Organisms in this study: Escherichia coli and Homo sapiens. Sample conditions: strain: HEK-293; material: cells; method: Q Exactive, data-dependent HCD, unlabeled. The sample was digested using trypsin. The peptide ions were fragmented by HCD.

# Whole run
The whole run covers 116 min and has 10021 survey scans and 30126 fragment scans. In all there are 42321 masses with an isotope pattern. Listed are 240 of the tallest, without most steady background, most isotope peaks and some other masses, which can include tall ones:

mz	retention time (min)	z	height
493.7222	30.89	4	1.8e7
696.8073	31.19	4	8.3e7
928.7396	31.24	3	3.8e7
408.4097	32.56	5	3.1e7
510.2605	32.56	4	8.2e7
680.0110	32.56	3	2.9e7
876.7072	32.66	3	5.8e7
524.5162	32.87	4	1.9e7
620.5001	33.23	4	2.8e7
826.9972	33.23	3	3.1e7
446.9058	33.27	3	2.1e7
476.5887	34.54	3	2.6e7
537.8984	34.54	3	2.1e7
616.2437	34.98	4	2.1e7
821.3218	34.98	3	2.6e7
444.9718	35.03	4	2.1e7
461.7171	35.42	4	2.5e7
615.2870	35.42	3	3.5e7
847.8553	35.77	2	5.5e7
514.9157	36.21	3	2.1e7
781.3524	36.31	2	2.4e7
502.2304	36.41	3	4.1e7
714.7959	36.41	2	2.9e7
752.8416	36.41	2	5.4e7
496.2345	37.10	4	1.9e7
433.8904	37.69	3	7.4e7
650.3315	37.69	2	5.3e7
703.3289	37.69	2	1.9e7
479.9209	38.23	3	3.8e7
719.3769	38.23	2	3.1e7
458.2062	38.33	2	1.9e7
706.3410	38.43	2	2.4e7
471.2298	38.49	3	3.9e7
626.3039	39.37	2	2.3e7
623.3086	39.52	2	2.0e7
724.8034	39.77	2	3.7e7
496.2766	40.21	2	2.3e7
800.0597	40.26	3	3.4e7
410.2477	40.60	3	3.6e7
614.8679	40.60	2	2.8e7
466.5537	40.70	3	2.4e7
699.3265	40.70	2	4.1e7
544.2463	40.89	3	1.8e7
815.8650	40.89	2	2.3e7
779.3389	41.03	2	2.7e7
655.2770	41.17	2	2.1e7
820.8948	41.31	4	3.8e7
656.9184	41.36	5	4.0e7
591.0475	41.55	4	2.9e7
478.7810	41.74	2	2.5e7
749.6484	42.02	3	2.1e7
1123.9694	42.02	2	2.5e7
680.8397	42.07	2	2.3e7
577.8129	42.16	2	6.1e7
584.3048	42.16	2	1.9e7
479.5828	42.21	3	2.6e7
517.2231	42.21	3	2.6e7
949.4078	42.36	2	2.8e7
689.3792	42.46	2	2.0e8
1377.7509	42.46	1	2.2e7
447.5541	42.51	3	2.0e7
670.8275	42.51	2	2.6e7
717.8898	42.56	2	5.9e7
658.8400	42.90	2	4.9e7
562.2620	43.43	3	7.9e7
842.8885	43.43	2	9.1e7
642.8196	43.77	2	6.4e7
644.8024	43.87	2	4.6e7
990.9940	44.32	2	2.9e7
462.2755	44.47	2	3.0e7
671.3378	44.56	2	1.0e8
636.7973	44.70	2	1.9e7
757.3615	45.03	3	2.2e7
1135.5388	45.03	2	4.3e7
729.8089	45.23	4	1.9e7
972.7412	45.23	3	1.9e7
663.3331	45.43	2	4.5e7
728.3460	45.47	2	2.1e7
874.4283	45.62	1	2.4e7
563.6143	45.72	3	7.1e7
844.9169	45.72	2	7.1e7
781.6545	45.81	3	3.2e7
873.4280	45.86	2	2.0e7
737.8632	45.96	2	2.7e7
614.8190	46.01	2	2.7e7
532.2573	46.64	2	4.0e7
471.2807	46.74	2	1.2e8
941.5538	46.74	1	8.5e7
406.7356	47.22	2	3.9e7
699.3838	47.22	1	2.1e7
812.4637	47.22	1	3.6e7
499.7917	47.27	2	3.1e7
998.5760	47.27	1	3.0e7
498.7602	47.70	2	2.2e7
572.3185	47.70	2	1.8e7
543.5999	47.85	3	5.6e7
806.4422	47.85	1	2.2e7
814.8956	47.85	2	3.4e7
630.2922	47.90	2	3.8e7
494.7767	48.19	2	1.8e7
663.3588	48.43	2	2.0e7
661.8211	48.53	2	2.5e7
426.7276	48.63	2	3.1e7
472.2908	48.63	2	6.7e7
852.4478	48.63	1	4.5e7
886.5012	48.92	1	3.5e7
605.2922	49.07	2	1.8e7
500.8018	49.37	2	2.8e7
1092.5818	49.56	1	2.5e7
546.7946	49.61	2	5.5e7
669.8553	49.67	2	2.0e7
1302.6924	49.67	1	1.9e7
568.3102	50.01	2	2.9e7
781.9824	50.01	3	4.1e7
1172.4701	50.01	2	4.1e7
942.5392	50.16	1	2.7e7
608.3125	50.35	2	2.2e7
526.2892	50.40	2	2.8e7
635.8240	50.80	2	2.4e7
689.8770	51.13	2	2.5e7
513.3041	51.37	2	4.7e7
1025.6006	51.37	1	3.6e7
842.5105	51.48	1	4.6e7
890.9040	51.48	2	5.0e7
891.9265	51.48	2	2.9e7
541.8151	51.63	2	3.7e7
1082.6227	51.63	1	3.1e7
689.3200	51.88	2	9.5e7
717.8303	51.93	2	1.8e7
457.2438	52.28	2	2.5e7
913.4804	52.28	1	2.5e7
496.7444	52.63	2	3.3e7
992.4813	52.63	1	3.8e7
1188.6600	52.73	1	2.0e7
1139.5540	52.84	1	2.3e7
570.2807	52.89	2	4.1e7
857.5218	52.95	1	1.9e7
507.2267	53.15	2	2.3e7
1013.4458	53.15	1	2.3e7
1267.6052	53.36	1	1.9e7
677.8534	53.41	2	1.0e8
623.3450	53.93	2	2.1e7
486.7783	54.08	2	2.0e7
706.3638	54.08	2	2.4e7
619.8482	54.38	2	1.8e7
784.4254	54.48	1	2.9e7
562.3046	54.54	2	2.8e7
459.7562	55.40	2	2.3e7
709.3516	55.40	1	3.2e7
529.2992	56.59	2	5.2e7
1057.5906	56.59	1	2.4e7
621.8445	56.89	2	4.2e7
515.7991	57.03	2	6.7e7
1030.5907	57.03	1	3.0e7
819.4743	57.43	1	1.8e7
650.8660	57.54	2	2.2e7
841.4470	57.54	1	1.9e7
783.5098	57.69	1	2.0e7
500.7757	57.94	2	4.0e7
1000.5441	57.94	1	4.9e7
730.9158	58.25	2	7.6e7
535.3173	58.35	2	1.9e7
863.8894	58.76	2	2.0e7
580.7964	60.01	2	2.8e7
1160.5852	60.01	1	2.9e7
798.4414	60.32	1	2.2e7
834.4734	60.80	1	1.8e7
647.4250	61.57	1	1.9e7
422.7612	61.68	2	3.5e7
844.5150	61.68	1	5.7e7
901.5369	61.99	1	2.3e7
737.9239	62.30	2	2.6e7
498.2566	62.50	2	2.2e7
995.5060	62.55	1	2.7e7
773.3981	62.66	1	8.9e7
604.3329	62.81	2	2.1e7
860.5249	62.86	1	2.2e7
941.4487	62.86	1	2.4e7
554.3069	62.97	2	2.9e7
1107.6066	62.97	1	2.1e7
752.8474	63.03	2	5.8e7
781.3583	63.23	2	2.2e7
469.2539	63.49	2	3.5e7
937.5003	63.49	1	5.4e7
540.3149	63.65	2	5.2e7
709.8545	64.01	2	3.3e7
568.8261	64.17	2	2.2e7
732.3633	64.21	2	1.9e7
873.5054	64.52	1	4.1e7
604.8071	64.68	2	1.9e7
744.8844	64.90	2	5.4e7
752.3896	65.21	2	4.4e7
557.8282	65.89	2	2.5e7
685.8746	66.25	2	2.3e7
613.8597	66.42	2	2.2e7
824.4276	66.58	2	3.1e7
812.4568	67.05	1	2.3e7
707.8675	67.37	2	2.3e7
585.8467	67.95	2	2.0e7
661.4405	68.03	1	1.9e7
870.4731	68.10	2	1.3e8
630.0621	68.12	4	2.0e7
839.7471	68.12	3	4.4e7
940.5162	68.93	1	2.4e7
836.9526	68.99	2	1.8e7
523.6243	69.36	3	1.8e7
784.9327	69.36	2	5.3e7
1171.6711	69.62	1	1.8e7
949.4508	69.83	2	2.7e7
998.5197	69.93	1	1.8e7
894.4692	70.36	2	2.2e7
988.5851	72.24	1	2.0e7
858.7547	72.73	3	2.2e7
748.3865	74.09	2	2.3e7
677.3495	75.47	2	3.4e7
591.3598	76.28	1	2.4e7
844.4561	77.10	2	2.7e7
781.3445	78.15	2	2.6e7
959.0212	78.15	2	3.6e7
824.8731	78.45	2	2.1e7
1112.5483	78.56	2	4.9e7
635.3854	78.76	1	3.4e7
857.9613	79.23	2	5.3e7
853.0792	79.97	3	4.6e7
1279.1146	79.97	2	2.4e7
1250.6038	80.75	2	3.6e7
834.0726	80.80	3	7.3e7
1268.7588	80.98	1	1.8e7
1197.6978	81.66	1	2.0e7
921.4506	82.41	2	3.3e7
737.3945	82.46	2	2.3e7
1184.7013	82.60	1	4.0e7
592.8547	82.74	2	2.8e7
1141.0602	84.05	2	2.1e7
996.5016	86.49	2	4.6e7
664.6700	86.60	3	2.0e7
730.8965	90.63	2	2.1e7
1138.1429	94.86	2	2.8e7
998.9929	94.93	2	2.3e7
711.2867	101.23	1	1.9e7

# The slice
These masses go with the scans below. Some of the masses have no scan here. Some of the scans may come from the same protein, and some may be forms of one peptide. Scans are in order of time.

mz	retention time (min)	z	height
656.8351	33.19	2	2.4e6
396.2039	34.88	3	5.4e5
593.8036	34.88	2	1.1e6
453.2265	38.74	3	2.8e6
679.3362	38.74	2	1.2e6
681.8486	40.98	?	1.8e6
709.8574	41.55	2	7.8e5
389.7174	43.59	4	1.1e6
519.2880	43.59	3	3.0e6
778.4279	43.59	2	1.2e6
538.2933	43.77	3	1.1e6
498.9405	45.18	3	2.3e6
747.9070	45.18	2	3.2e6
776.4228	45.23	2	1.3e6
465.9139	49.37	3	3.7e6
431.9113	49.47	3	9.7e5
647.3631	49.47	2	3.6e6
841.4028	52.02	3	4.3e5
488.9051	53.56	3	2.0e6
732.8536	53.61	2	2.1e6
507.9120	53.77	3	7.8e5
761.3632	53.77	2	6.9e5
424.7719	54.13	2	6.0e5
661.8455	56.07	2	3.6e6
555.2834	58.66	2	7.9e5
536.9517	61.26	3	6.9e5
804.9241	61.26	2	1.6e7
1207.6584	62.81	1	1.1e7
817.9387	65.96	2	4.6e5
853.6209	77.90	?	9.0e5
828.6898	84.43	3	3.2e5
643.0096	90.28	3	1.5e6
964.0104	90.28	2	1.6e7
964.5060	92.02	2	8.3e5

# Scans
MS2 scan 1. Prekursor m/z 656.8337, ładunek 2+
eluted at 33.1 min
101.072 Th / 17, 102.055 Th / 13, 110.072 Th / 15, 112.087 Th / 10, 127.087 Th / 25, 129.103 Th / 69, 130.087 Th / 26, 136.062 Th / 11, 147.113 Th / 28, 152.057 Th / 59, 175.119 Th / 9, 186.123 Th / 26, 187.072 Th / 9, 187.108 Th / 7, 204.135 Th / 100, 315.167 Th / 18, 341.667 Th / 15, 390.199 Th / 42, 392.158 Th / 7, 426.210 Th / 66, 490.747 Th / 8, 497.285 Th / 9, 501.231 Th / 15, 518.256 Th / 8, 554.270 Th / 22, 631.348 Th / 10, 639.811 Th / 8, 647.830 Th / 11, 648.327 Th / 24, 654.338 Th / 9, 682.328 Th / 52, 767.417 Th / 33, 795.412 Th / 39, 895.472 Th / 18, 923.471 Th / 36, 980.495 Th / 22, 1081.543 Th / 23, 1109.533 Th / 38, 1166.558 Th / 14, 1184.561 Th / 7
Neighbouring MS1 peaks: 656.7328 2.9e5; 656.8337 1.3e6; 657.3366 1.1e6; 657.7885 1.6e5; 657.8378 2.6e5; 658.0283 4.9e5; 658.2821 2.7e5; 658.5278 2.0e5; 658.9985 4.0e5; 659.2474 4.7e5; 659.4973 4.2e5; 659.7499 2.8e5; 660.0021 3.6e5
Marked peaks: 147.113 [y1], 204.135 [y2], 390.199 [y4], 923.471 [b8], 980.495 [b9], 490.747 [b9++], 1109.533 [b10], 1166.558 [b11], 129.103 [y1-H2O], 130.087 [y1-NH3], 186.123 [y2-H2O], 187.108 [y2-NH3], 315.167 [y3-H2O], 631.348 [b6-NH3], 895.472 [a8], 1081.543 [a10], 647.830 [precursor-H2O++], 648.327 [precursor-NH3++], 101.072 [immonium Q], 102.055 [immonium E]
Peptide call: TFKATVQM(+15.99)GEGK - tentative; TFKATVQM(+15.99)EGGK - doubtful

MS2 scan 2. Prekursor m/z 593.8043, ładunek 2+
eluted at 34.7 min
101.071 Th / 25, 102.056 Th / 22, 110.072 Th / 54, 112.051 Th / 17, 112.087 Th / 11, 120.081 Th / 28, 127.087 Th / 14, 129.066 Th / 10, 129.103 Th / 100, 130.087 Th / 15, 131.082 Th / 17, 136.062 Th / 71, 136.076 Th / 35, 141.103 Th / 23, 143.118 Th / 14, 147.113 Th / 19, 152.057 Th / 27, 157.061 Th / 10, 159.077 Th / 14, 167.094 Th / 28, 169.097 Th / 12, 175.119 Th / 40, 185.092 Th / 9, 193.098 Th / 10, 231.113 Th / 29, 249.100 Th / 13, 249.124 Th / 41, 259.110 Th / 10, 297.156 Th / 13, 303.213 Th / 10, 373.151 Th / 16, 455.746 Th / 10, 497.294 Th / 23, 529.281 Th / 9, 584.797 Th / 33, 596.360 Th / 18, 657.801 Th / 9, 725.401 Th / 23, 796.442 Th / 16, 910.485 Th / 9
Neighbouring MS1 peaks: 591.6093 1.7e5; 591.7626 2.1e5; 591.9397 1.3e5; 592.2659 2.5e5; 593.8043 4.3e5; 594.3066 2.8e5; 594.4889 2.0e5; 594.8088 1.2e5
Marked peaks: 147.113 [y1], 303.213 [y2], 497.294 [y3], 596.360 [y4], 725.401 [y5], 796.442 [y6], 910.485 [y7], 455.746 [y7++], 529.281 [y8++], 129.103 [y1-H2O], 130.087 [y1-NH3], 259.110 [b2-H2O], 373.151 [b3-H2O], 102.056 [a1], 249.124 [a2], 584.797 [precursor-H2O++], 110.072 [immonium H], 112.087 [immonium R-NH3], 120.081 [immonium F]
Peptide call: EFNAEVH(+57.02)RK - fairly confident
Protein: Large ribosomal subunit protein uL18 (RPL5, P46777, Homo sapiens)

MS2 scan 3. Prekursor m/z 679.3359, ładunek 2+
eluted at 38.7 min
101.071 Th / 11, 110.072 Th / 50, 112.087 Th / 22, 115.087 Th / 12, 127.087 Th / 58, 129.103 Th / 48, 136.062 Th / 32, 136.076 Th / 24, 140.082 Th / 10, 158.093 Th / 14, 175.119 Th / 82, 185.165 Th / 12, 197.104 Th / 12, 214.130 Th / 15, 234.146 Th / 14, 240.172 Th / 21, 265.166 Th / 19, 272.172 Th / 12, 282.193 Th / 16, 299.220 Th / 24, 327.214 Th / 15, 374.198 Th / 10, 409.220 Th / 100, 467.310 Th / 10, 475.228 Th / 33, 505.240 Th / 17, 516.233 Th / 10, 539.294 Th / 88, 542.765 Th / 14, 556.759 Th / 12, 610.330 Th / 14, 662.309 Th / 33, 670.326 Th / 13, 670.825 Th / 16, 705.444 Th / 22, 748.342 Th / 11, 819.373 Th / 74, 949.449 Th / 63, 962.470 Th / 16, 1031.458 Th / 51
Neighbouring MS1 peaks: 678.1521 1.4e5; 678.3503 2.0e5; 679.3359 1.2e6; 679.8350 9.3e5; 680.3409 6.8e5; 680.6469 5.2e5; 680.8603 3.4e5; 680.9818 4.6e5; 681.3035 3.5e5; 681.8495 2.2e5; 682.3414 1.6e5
Marked peaks: 175.119 [y1], 409.220 [y3], 748.342 [y6], 819.373 [y7], 1031.458 [y9], 516.233 [y9++], 214.130 [b1], 327.214 [b2], 539.294 [b4], 610.330 [b5], 374.198 [b6++], 949.449 [b8], 475.228 [b8++], 556.759 [b9++], 158.093 [y1-NH3], 299.220 [a2], 670.326 [precursor-H2O++], 670.825 [precursor-NH3++], 110.072 [immonium H], 112.087 [immonium R-NH3], 136.076 [immonium Y]
Peptide call: (+57.02)-RLPDAHSDYAR - fairly confident
Protein: RNA-binding protein 14 (RBM14, Q96PK6, Homo sapiens)

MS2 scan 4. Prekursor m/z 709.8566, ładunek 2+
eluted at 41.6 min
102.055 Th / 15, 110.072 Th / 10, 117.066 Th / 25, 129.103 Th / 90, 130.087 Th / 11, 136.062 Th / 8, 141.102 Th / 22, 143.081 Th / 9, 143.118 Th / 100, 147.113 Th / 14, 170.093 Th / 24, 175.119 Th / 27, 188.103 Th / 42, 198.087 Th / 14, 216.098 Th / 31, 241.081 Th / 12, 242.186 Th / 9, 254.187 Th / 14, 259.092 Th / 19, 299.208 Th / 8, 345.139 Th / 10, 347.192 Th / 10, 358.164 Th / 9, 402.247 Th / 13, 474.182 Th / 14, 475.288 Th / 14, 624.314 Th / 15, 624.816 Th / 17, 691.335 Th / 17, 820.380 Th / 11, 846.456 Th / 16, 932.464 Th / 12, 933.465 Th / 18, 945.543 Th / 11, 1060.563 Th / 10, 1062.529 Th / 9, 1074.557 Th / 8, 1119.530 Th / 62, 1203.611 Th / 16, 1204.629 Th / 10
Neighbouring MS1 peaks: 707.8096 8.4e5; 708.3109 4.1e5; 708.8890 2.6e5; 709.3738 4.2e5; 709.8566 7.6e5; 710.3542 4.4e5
Marked peaks: 147.113 [y1], 347.192 [y3], 475.288 [y4], 846.456 [y7], 1074.557 [y9], 1203.611 [y10], 216.098 [b2], 345.139 [b3], 474.182 [b4], 129.103 [y1-H2O], 130.087 [y1-NH3], 198.087 [b2-H2O], 117.066 [a1], 188.103 [a2], 358.164 [int(EEV)], 102.055 [immonium E]
Peptide call: (+57.02)-SAEEVEEIKAEK - leaning
Protein: Peptidyl-prolyl cis-trans isomerase-like 4 (PPIL4, Q8WUA2, Homo sapiens), if the peptide is right

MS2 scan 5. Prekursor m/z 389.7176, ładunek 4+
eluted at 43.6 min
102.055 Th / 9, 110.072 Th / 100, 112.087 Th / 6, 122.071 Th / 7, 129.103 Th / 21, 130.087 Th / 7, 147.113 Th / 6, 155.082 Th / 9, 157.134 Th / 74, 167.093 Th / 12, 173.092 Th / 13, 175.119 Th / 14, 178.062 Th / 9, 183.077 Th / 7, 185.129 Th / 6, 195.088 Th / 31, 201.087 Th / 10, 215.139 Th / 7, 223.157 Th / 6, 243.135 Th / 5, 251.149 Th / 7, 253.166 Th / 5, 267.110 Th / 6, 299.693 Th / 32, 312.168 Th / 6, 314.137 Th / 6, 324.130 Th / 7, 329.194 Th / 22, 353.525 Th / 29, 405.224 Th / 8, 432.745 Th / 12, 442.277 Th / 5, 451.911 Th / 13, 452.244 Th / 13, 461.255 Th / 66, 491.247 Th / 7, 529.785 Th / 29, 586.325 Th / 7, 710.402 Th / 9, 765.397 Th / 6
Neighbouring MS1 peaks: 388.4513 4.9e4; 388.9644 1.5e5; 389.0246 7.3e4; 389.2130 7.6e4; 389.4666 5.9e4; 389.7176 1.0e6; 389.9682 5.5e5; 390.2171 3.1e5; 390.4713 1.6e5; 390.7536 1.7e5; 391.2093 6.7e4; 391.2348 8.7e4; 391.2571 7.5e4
Marked peaks: 175.119 [y1], 329.194 [y3], 299.693 [y5++], 432.745 [y7++], 461.255 [y8++], 529.785 [y9++], 353.525 [y9+++], 586.325 [y10++], 185.129 [b2], 312.168 [y3-NH3], 710.402 [y6-NH3], 157.134 [a2], 155.082 [int(PG)], 167.093 [int(HG-CO)], 173.092 [int(EA-CO)], 183.077 [int(EA-H2O)], 195.088 [int(HG)], 201.087 [int(EA)], 215.139 [int(IE-CO)], 223.157 [int(LH-CO)], 243.135 [int(IE)], 251.149 [int(LH)], 267.110 [int(HE)], 324.130 [int(GHE)], 102.055 [immonium E], 110.072 [immonium H], 112.087 [immonium R-NH3]
Peptide call: AIEALHGHELRPGR - confident
Protein: RNA-binding protein 14 (RBM14, Q96PK6, Homo sapiens)

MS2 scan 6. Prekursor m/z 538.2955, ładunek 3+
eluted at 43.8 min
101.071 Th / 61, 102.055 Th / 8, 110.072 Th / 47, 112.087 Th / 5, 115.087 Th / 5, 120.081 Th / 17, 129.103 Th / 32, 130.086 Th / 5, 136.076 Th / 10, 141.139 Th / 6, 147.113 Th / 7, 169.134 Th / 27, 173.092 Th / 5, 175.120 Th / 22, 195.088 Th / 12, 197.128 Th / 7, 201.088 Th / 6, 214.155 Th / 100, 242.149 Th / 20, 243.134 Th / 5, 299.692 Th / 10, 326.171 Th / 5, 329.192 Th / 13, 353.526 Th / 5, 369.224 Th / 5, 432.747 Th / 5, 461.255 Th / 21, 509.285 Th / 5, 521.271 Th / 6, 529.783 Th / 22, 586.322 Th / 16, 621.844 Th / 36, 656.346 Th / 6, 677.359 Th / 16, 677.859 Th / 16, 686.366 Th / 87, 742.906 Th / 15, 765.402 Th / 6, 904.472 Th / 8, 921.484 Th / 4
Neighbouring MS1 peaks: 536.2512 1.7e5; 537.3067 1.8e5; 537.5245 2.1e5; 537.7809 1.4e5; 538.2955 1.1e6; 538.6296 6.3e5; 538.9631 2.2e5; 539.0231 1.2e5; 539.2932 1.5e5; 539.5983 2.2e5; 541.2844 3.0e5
Compared with scan 5, this peptide measures about 57.02 Da heavier. Recurring here: that scan's y1, y3, y5++, y7++, y8++, y9++ and y10++. Shifted by that mass: that scan's b2 to 242.149.
Marked peaks: 175.120 [y1], 329.192 [y3], 299.692 [y5++], 432.747 [y7++], 461.255 [y8++], 529.783 [y9++], 586.322 [y10++], 621.844 [y11++], 686.366 [y12++], 742.906 [y13++], 242.149 [b2], 904.472 [y8-NH3], 521.271 [y9-NH3++], 677.359 [y12-H2O++], 677.859 [y12-NH3++], 101.071 [a1], 214.155 [a2], 173.092 [int(EA-CO)], 195.088 [int(HG)], 201.088 [int(EA)], 243.134 [int(IE)], 102.055 [immonium E], 110.072 [immonium H], 112.087 [immonium R-NH3]
Peptide call: (+57.02)-AIEALHGHELRPGR - fairly confident
Protein: RNA-binding protein 14 (RBM14, Q96PK6, Homo sapiens)

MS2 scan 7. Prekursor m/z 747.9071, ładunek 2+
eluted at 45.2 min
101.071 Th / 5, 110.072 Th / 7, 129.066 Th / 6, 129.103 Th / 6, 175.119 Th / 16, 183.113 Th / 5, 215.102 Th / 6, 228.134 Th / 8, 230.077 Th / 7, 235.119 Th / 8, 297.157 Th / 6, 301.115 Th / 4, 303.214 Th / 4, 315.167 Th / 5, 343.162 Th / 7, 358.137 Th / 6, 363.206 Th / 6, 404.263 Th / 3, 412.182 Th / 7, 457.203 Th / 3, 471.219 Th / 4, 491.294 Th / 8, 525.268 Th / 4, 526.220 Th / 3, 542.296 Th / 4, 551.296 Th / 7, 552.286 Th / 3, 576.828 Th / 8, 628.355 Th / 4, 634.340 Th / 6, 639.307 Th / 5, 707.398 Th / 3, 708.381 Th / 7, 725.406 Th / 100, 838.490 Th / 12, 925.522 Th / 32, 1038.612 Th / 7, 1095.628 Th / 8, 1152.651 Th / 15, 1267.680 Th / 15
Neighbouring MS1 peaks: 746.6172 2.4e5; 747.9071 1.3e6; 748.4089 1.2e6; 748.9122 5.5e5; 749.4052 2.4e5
Marked peaks: 175.119 [y1], 303.214 [y2], 404.263 [y3], 491.294 [y4], 628.355 [y5], 725.406 [y6], 838.490 [y7], 925.522 [y8], 1038.612 [y9], 1095.628 [y10], 1152.651 [y11], 576.828 [y11++], 1267.680 [y12], 634.340 [y12++], 129.066 [b2], 228.134 [b3], 343.162 [b4], 457.203 [b6], 707.398 [y6-H2O], 708.381 [y6-NH3], 639.307 [b8-H2O], 101.071 [a2], 315.167 [a4], 215.102 [int(VD)], 230.077 [int(DGG)], 235.119 [int(PH)], 551.296 [int(PHSTK)], 110.072 [immonium H]
Peptide call: GAVDGGLSIPHSTKR - confident
Protein: Large ribosomal subunit protein uL18 (RPL5, P46777, Homo sapiens)

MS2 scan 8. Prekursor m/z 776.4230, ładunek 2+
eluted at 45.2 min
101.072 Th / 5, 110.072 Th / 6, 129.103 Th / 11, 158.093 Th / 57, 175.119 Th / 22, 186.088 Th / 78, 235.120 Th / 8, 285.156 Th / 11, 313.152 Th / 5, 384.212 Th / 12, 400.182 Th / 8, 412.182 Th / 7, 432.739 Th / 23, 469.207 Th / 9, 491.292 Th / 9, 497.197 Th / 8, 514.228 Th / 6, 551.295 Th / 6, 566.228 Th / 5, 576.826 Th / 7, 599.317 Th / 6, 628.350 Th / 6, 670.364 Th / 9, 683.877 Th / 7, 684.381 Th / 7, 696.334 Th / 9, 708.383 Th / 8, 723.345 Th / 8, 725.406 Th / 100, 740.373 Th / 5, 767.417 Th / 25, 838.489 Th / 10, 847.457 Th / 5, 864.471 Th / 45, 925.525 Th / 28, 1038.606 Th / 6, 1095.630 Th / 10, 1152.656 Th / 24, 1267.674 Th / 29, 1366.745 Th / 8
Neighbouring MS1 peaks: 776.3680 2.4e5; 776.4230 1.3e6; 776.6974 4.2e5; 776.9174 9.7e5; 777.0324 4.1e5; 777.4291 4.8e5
Compared with scan 7, the neutral mass is about 57.03 Da heavier. Shared peaks include scan 7's y6, y7, y8, y9, y10, y11, y11++ and y12. Moved by the same mass: that scan's b6 to 514.228.
Marked peaks: 175.119 [y1], 491.292 [y4], 628.350 [y5], 725.406 [y6], 838.489 [y7], 925.525 [y8], 1038.606 [y9], 1095.630 [y10], 1152.656 [y11], 576.826 [y11++], 1267.674 [y12], 1366.745 [y13], 683.877 [y13++], 186.088 [b2], 285.156 [b3], 400.182 [b4], 514.228 [b6], 708.383 [y6-NH3], 696.334 [b8-H2O], 158.093 [a2], 767.417 [precursor-H2O++], 235.120 [int(PH)], 551.295 [int(PHSTK)], 110.072 [immonium H], 684.381 [y13++ 13C]
Peptide call: (+57.02)-GAVDGGLSIPHSTKR - leaning
Protein: Large ribosomal subunit protein uL18 (RPL5, P46777, Homo sapiens), if the peptide is right

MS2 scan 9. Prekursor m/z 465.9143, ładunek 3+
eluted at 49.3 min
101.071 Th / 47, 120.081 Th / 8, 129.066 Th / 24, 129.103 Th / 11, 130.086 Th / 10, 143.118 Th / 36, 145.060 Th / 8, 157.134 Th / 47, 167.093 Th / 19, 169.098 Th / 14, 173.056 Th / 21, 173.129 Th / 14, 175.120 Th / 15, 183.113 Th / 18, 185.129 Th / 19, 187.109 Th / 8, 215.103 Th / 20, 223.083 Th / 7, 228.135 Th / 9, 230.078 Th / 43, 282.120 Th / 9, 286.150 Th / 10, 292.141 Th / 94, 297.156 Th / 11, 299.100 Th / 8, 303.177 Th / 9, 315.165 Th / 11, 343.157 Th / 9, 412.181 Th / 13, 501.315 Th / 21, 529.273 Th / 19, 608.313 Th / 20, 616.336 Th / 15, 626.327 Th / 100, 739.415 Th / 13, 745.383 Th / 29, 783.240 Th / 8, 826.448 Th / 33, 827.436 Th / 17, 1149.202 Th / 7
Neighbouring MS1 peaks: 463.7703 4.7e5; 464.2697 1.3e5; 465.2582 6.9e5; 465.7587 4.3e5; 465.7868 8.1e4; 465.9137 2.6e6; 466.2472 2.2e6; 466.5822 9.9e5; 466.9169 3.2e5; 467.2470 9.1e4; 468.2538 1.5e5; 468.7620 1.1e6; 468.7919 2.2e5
Compared with scan 7, the neutral mass is about 99.08 Da lighter. The peaks in common include scan 7's b2, b3 and b4. Shifted by that mass: scan 7's y5 to 529.273 (y4 here), y6 to 626.327 (y5 here), y7 to 739.415 (y6 here), y8 to 826.448 (y7 here).
Marked peaks: 529.273 [y4], 626.327 [y5], 739.415 [y6], 826.448 [y7], 129.066 [b2], 228.135 [b3], 343.157 [b4], 129.103 [y1-H2O], 130.086 [y1-NH3], 608.313 [y5-H2O], 101.071 [a2], 315.165 [a4], 230.078 [int(DGG)]
Peptide call: GAVDGGLSIPH(+57.02)STK - leaning
Protein: Large ribosomal subunit protein uL18 (RPL5, P46777, Homo sapiens), if the peptide is right

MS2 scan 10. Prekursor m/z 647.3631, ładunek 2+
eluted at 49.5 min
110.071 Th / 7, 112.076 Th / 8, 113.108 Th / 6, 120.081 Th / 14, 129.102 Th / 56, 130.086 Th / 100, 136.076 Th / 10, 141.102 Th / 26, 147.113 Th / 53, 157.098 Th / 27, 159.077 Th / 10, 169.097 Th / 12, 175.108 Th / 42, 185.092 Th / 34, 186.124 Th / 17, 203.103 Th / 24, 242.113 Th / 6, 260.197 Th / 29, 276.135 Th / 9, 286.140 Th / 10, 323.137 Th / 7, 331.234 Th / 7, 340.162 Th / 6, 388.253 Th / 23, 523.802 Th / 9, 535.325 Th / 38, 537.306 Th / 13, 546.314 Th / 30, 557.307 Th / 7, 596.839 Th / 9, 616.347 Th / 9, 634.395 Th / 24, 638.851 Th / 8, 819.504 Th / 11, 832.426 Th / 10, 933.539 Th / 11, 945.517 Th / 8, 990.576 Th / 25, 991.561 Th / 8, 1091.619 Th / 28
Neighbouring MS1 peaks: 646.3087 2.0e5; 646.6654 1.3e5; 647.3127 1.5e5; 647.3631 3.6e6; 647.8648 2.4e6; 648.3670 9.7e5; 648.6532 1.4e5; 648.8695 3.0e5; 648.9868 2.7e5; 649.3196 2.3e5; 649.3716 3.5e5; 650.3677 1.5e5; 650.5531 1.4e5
Marked peaks: 147.113 [y1], 260.197 [y2], 331.234 [y3], 388.253 [y4], 535.325 [y5], 634.395 [y6], 819.504 [y7], 990.576 [y9], 1091.619 [y10], 546.314 [y10++], 596.839 [y11++], 203.103 [b2], 129.102 [y1-H2O], 130.086 [y1-NH3], 537.306 [y10-H2O++], 185.092 [b2-H2O], 286.140 [b3-H2O], 175.108 [a2], 638.851 [precursor-NH3++], 159.077 [int(TG)], 276.135 [int(FGA)], 120.081 [immonium F]
Peptide call: TTTGNK(+57.02)VFGALK - fairly confident
Protein: Large ribosomal subunit protein uL18 (RPL5, P46777, Homo sapiens)

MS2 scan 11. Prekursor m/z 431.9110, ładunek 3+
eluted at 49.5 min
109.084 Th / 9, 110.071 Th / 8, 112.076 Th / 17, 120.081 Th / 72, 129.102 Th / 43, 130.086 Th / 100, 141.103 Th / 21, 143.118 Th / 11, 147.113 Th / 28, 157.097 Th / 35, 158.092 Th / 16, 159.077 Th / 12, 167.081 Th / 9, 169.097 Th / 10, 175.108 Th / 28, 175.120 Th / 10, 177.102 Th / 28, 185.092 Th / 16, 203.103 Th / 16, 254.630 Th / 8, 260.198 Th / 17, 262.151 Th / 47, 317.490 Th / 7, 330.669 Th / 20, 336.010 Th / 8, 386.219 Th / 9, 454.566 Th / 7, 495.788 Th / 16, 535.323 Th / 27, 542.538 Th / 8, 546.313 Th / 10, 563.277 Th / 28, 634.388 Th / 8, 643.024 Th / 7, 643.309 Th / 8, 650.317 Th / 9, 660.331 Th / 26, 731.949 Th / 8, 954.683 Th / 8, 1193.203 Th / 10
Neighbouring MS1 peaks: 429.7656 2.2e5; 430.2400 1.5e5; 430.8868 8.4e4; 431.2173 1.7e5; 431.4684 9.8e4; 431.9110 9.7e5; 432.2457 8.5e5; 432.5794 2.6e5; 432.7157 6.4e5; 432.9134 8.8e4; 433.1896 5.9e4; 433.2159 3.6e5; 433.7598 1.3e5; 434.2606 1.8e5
Same neutral mass as scan 10, at another charge and at about the same time. Shared peaks include that scan's b2, y1, y2, y5, y6 and y10++.
Marked peaks: 147.113 [y1], 260.198 [y2], 535.323 [y5], 634.388 [y6], 495.788 [y9++], 546.313 [y10++], 203.103 [b2], 660.331 [b6], 330.669 [b6++], 129.102 [y1-H2O], 130.086 [y1-NH3], 185.092 [b2-H2O], 643.309 [b6-NH3], 175.108 [a2], 159.077 [int(TG)], 120.081 [immonium F]
Peptide call: TTTGNK(+57.02)VFGALK - leaning
Protein: Large ribosomal subunit protein uL18 (RPL5, P46777, Homo sapiens), if the peptide is right

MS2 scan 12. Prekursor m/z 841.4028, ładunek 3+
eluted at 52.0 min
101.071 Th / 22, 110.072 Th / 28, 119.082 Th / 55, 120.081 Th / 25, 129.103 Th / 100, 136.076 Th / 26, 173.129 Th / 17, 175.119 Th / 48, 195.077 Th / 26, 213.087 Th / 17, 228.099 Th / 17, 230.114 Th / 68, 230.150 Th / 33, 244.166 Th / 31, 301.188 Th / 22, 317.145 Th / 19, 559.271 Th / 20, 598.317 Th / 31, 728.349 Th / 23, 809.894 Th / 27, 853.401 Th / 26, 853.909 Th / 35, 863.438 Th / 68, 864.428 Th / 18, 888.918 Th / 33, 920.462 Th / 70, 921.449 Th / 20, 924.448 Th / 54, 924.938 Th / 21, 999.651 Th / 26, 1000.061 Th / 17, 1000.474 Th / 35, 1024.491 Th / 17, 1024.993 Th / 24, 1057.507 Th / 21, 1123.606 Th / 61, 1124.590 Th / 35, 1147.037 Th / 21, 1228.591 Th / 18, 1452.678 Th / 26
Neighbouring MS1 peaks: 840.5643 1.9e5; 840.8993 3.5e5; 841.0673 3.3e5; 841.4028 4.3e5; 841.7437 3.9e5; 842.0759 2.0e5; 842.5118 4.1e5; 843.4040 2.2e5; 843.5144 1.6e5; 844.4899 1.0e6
Marked peaks: 175.119 [y1], 863.438 [y8], 1057.507 [y9], 728.349 [y13++], 809.894 [y14++], 853.401 [y15++], 888.918 [y16++], 924.448 [y17++], 1024.491 [y19++], 1147.037 [y22++], 230.114 [b2], 317.145 [b3], 213.087 [b2-NH3], 101.071 [immonium Q], 110.072 [immonium H], 136.076 [immonium Y], 853.909 [y15++ 13C], 1024.993 [y19++ 13C]
Peptide call: TQSSASLAASYAAQQH(+57.02)PQAAASYR - doubtful
Protein: RNA-binding protein 14 (RBM14, Q96PK6, Homo sapiens), if the peptide is right

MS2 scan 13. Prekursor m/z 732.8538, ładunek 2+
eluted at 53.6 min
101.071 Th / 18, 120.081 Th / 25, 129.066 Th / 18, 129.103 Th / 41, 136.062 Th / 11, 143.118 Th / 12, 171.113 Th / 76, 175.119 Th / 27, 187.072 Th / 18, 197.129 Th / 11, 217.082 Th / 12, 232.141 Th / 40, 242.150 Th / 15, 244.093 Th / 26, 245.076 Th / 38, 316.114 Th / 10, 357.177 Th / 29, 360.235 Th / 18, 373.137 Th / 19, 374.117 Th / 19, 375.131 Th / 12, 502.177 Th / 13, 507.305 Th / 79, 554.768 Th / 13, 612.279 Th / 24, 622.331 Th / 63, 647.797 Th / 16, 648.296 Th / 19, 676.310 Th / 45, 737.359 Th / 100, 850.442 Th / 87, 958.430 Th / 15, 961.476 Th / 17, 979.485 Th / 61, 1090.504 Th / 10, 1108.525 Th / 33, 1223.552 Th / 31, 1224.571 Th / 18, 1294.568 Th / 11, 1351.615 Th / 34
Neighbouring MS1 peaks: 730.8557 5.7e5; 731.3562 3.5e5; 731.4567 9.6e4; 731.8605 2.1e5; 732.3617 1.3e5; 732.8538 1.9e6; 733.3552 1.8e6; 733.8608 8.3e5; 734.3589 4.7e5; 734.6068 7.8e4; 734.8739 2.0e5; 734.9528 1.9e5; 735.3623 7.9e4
Marked peaks: 175.119 [y1], 232.141 [y2], 360.235 [y3], 507.305 [y4], 622.331 [y5], 737.359 [y6], 850.442 [y7], 979.485 [y8], 1108.525 [y9], 554.768 [y9++], 1223.552 [y10], 612.279 [y10++], 647.797 [y11++], 1351.615 [y12], 676.310 [y12++], 171.113 [b2], 242.150 [b3], 357.177 [b4], 961.476 [y8-H2O], 143.118 [a2], 101.071 [int(GA-CO)], 129.066 [int(GA)], 187.072 [int(AD)], 217.082 [int(DE-CO)], 244.093 [int(GAD)], 245.076 [int(DE)], 316.114 [int(ADE)], 373.137 [int(GADE)], 374.117 [int(DEE)], 120.081 [immonium F], 648.296 [y11++ 13C]
Peptide call: IGADEEIDDFKGR - confident
Protein: Peptidyl-prolyl cis-trans isomerase-like 4 (PPIL4, Q8WUA2, Homo sapiens)

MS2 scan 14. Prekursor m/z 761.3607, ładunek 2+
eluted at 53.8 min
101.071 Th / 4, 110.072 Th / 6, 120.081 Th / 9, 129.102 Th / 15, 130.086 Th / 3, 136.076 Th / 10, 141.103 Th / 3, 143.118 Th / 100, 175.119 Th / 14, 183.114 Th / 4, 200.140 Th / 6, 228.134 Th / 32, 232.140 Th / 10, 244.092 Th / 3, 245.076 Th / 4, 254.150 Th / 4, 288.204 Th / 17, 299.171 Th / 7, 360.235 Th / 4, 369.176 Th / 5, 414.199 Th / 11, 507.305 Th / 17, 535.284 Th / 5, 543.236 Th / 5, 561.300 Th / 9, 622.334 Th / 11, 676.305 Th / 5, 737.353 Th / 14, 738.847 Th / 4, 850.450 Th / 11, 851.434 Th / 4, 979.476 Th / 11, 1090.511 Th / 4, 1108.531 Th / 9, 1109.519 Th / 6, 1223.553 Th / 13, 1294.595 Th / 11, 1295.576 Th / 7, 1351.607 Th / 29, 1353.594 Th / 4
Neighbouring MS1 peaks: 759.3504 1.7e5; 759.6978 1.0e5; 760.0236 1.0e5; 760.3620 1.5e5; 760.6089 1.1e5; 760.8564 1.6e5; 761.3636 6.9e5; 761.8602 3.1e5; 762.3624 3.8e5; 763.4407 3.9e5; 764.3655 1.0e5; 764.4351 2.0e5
Relative to scan 13, the neutral mass is about 57.01 Da heavier. Shared peaks include that scan's y5, y6, y7, y8, y9, y10, y12 and y12++. Moved by the same mass: that scan's b2 to 228.134, b3 to 299.171, b4 to 414.199.
Marked peaks: 175.119 [y1], 232.140 [y2], 360.235 [y3], 507.305 [y4], 622.334 [y5], 737.353 [y6], 369.176 [y6++], 850.450 [y7], 979.476 [y8], 1108.531 [y9], 1223.553 [y10], 1294.595 [y11], 1351.607 [y12], 676.305 [y12++], 228.134 [b2], 299.171 [b3], 414.199 [b4], 543.236 [b5], 1090.511 [y9-H2O], 143.118 [a1], 200.140 [a2], 244.092 [int(GAD)], 245.076 [int(DE)], 120.081 [immonium F]
Peptide call: (+57.02)-IGADEEIDDFKGR - fairly confident
Protein: Peptidyl-prolyl cis-trans isomerase-like 4 (PPIL4, Q8WUA2, Homo sapiens)

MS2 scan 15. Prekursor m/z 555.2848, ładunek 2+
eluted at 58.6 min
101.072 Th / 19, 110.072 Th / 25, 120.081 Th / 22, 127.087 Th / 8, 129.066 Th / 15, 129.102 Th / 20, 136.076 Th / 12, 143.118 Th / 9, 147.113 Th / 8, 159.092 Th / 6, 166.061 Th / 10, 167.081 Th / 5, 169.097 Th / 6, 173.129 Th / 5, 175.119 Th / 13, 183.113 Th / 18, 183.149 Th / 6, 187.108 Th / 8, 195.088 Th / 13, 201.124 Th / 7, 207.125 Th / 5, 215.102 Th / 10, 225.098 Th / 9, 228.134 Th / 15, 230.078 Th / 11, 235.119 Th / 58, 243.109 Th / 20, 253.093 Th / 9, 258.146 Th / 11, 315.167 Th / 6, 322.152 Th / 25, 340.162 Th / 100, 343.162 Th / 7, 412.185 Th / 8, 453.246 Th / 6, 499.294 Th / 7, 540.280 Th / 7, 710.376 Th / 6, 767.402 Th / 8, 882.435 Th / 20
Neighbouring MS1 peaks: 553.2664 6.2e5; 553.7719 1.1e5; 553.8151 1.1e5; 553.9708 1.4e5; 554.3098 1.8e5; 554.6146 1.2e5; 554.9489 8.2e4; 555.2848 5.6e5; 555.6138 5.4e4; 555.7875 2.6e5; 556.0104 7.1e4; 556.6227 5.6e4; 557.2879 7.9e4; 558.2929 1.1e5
Against scan 7, the neutral mass is about 385.24 Da lighter. Recurring here: scan 7's b2, b3 and b4. Moved by the same mass: that scan's y5 to 243.109 (y2 here), y6 to 340.162 (y3 here), y7 to 453.246 (y4 here), y8 to 540.280 (y5 here), y11 to 767.402 (y8 here).
Marked peaks: 243.109 [y2], 340.162 [y3], 453.246 [y4], 540.280 [y5], 767.402 [y8], 882.435 [y9], 129.066 [b2], 228.134 [b3], 343.162 [b4], 225.098 [y2-H2O], 322.152 [y3-H2O], 101.072 [a2], 315.167 [a4], 173.129 [int(LS-CO)], 183.113 [int(LS-H2O)], 187.108 [int(VD-CO)], 201.124 [int(LS)], 207.125 [int(PH-CO)], 215.102 [int(VD)], 230.078 [int(DGG)], 235.119 [int(PH)], 258.146 [int(GLS)], 110.072 [immonium H]
Peptide call: GAVDGGLSIPHS - confident
Protein: Large ribosomal subunit protein uL18 (RPL5, P46777, Homo sapiens)

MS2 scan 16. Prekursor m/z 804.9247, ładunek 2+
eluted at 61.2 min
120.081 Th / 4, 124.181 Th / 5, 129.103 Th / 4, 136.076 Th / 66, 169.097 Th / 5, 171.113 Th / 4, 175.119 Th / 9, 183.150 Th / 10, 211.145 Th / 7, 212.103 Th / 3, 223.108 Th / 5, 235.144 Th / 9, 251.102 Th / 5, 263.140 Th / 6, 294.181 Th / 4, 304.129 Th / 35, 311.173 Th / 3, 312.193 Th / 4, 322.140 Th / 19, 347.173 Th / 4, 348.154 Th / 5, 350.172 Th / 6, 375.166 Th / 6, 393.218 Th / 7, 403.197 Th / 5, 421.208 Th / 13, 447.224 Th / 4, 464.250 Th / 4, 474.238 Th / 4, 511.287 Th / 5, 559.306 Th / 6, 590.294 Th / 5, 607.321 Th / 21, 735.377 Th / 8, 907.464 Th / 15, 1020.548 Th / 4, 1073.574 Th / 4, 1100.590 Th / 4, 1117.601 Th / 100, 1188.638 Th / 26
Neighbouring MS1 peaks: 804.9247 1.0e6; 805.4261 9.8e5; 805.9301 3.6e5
Marked peaks: 175.119 [y1], 607.321 [y5], 735.377 [y6], 907.464 [y8], 1020.548 [y9], 1117.601 [y10], 559.306 [y10++], 1188.638 [y11], 322.140 [b3], 421.208 [b4], 590.294 [y5-NH3], 304.129 [b3-H2O], 403.197 [b4-H2O], 474.238 [b5-H2O], 169.097 [int(AP)], 171.113 [int(VA)], 183.150 [int(PL-CO)], 211.145 [int(PL)], 223.108 [int(SY-CO)], 235.144 [int(YV-CO)], 251.102 [int(SY)], 263.140 [int(YV)], 294.181 [int(PLT-H2O)], 312.193 [int(PLT)], 350.172 [int(SYV)], 511.287 [int(PLTAQ)], 136.076 [immonium Y]
Peptide call: ASYVAPLTAQPATYR - confident
Protein: RNA-binding protein 14 (RBM14, Q96PK6, Homo sapiens)

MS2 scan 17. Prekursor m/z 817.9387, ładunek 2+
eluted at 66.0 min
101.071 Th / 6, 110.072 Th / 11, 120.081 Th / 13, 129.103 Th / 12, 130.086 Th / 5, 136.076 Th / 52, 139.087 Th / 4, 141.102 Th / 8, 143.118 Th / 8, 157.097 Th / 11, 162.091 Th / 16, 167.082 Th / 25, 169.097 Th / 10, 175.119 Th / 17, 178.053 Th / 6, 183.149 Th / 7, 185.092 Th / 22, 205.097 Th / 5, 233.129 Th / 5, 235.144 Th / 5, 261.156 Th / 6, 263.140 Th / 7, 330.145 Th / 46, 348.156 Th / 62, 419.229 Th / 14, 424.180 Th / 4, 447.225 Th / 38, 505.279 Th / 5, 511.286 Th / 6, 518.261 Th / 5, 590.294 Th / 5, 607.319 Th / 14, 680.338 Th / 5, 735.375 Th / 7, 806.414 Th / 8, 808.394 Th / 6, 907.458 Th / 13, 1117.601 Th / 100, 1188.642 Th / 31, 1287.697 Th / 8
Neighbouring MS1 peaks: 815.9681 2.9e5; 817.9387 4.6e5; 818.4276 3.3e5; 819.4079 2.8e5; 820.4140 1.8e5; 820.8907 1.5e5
Against scan 16, the neutral mass is about 26.03 Da heavier. The peaks in common include scan 16's y1, y5, y6, y8, y10 and y11. Moved by the same mass: scan 16's b4 to 447.225.
Marked peaks: 175.119 [y1], 607.319 [y5], 735.375 [y6], 806.414 [y7], 907.458 [y8], 1117.601 [y10], 1188.642 [y11], 1287.697 [y12], 185.092 [b2], 348.156 [b3], 447.225 [b4], 518.261 [b5], 590.294 [y5-NH3], 167.082 [b2-H2O], 330.145 [b3-H2O], 157.097 [a2], 419.229 [a4], 141.102 [int(AP-CO)], 169.097 [int(AP)], 235.144 [int(YV-CO)], 263.140 [int(YV)], 511.286 [int(PLTAQ)], 101.071 [immonium Q], 136.076 [immonium Y]
Peptide call: (+26.02)-ASYVAPLTAQPATYR - fairly confident
Protein: RNA-binding protein 14 (RBM14, Q96PK6, Homo sapiens)

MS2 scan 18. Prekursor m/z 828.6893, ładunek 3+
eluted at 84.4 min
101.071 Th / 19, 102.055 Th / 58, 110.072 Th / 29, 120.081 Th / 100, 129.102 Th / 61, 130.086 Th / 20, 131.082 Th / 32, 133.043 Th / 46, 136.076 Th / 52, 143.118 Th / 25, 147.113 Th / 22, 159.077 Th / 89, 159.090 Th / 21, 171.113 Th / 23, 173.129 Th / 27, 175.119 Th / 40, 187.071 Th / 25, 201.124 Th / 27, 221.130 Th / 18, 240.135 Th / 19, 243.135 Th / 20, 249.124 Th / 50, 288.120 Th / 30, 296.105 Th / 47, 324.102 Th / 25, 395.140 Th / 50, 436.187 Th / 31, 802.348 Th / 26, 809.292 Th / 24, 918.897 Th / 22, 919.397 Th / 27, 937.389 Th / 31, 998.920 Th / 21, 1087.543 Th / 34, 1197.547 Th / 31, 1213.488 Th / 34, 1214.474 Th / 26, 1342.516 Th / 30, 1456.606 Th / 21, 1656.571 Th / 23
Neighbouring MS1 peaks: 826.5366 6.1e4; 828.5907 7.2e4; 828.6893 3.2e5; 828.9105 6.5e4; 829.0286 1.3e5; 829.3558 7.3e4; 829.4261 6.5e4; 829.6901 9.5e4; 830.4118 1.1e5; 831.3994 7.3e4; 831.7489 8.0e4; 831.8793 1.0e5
Marked peaks: 147.113 [y1], 436.187 [y3], 809.292 [y6], 937.389 [y7], 918.897 [y14++], 998.920 [y15++], 159.077 [b2], 288.120 [b3], 129.102 [y1-H2O], 130.086 [y1-NH3], 131.082 [a2], 395.140 [int(C(+57.02)YA)], 102.055 [immonium E], 120.081 [immonium F], 133.043 [immonium C(cam)], 136.076 [immonium Y], 919.397 [y14++ 13C]
Peptide call: TGESLC(+57.02)YAFIEFEKEEDC(+57.02)EK - fairly confident
Protein: Peptidyl-prolyl cis-trans isomerase-like 4 (PPIL4, Q8WUA2, Homo sapiens)

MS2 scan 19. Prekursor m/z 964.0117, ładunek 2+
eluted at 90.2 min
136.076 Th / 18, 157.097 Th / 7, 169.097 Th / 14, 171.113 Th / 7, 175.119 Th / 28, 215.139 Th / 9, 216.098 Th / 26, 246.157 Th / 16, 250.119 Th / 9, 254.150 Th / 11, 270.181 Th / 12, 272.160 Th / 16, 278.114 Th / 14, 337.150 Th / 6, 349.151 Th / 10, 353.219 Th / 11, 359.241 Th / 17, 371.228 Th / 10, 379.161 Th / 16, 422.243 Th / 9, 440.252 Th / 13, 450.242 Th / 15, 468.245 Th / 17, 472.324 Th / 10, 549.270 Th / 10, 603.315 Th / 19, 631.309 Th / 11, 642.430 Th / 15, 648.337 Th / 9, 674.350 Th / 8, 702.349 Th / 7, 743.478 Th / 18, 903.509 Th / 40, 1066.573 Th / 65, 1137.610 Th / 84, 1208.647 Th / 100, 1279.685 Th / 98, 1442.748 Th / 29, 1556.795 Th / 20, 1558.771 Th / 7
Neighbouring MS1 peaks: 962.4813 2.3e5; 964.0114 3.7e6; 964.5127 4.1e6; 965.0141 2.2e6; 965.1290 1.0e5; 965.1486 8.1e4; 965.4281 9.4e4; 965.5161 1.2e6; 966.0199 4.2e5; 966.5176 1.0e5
Marked peaks: 175.119 [y1], 246.157 [y2], 359.241 [y3], 472.324 [y4], 642.430 [y6], 743.478 [y7], 903.509 [y8], 1066.573 [y9], 1137.610 [y10], 1208.647 [y11], 1279.685 [y12], 1442.748 [y13], 1556.795 [y14], 157.097 [b2], 270.181 [b3], 371.228 [b4], 648.337 [b6], 353.219 [b4-H2O], 468.245 [b5-NH3], 631.309 [b6-NH3], 702.349 [b7-NH3], 171.113 [int(GL)], 215.139 [int(LT)], 216.098 [int(TN)], 250.119 [int(NY-CO)], 254.150 [int(GLT-H2O)], 272.160 [int(GLT)], 278.114 [int(NY)], 349.151 [int(NYA)], 379.161 [int(TNY)], 136.076 [immonium Y]
Peptide call: VGLTNYAAAYC(+57.02)TGLLLAR - confident
Protein: Large ribosomal subunit protein uL18 (RPL5, P46777, Homo sapiens)

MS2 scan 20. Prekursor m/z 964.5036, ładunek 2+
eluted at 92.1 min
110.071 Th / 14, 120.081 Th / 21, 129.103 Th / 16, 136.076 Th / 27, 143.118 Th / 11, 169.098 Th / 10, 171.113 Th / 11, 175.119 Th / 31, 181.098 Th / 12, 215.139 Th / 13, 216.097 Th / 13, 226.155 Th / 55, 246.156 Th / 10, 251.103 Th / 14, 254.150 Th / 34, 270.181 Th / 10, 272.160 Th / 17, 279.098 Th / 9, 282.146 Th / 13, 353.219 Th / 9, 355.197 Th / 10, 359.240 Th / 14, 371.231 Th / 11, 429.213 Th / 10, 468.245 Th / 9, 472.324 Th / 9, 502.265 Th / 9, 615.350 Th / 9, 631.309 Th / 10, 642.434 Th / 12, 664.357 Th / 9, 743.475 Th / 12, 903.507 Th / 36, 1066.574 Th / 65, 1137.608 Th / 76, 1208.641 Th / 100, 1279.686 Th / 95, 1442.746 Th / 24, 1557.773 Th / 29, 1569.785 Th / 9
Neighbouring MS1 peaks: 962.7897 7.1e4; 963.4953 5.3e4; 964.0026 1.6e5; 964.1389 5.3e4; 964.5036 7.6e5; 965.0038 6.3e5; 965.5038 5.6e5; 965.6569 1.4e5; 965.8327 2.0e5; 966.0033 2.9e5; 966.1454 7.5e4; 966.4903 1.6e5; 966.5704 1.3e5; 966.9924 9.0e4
Compared with scan 19, the neutral mass is about 0.98 Da heavier. Shared peaks include that scan's y6, y7, y8, y9, y10, y11, y12 and y13. Shifted by that mass: that scan's y14 to 1557.773.
Marked peaks: 175.119 [y1], 246.156 [y2], 359.240 [y3], 472.324 [y4], 642.434 [y6], 743.475 [y7], 903.507 [y8], 1066.574 [y9], 1137.608 [y10], 1208.641 [y11], 1279.686 [y12], 1442.746 [y13], 1557.773 [y14], 270.181 [b3], 371.231 [b4], 353.219 [b4-H2O], 468.245 [b5-H2O], 631.309 [b6-H2O], 129.103 [a2], 143.118 [int(GL-CO)], 171.113 [int(GL)], 215.139 [int(LT)], 251.103 [int(N(+0.98)Y-CO)], 254.150 [int(GLT-H2O)], 272.160 [int(GLT)], 279.098 [int(N(+0.98)Y)], 136.076 [immonium Y]
Peptide call: VGLTN(+0.98)YAAAYC(+57.02)TGLLLAR - confident
Protein: Large ribosomal subunit protein uL18 (RPL5, P46777, Homo sapiens)

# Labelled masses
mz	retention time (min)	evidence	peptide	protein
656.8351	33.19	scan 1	TFKATVQM(+15.99)GEGK (only a guess)	-
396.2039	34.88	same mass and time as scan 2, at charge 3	EFNAEVH(+57.02)RK	RPL5
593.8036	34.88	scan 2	EFNAEVH(+57.02)RK	RPL5
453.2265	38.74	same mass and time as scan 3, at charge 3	(+57.02)-RLPDAHSDYAR	RBM14
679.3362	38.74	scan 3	(+57.02)-RLPDAHSDYAR	RBM14
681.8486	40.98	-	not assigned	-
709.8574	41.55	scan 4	(+57.02)-SAEEVEEIKAEK (uncertain)	PPIL4, if the peptide is right
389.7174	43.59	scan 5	AIEALHGHELRPGR	RBM14
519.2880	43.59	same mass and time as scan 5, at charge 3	AIEALHGHELRPGR	RBM14
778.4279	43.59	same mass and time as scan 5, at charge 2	AIEALHGHELRPGR	RBM14
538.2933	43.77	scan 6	(+57.02)-AIEALHGHELRPGR	RBM14
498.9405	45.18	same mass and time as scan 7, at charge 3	GAVDGGLSIPHSTKR	RPL5
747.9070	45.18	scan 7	GAVDGGLSIPHSTKR	RPL5
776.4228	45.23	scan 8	(+57.02)-GAVDGGLSIPHSTKR (uncertain)	RPL5, if the peptide is right
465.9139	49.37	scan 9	GAVDGGLSIPH(+57.02)STK (uncertain)	RPL5, if the peptide is right
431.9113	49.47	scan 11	TTTGNK(+57.02)VFGALK (uncertain)	RPL5, if the peptide is right
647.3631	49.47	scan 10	TTTGNK(+57.02)VFGALK	RPL5
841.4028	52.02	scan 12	TQSSASLAASYAAQQH(+57.02)PQAAASYR (only a guess)	RBM14, if the peptide is right
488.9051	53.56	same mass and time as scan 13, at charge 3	IGADEEIDDFKGR	PPIL4
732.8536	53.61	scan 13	IGADEEIDDFKGR	PPIL4
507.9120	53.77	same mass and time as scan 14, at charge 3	(+57.02)-IGADEEIDDFKGR	PPIL4
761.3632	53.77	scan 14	(+57.02)-IGADEEIDDFKGR	PPIL4
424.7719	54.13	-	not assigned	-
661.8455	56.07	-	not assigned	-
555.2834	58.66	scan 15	GAVDGGLSIPHS	RPL5
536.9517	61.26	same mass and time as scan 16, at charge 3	ASYVAPLTAQPATYR	RBM14
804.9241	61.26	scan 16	ASYVAPLTAQPATYR	RBM14
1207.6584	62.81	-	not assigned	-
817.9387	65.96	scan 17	(+26.02)-ASYVAPLTAQPATYR	RBM14
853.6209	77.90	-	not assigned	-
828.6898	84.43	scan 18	TGESLC(+57.02)YAFIEFEKEEDC(+57.02)EK	PPIL4
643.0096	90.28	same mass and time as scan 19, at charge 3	VGLTNYAAAYC(+57.02)TGLLLAR	RPL5
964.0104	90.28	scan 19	VGLTNYAAAYC(+57.02)TGLLLAR	RPL5
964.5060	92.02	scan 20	VGLTN(+0.98)YAAAYC(+57.02)TGLLLAR	RPL5

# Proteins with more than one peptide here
- Scans 2, 7, 10, 15, 19 and 20: 5 peptides of Large ribosomal subunit protein uL18 (RPL5, P46777, Homo sapiens). These scans cover residues 90-107, 153-179 and 189-197 of its 297 residues. Scans 8, 9 and 11 may belong here too.
- Scans 3, 5, 6, 16 and 17: 3 peptides of RNA-binding protein 14 (RBM14, Q96PK6, Homo sapiens). These scans cover residues 51-64, 224-238 and 637-647 of its 669 residues. Scan 12 may belong here too.
- Scans 13, 14 and 18: 2 peptides of Peptidyl-prolyl cis-trans isomerase-like 4 (PPIL4, Q8WUA2, Homo sapiens). These scans cover residues 191-203 and 277-296 of its 492 residues. Scan 4 may belong here too.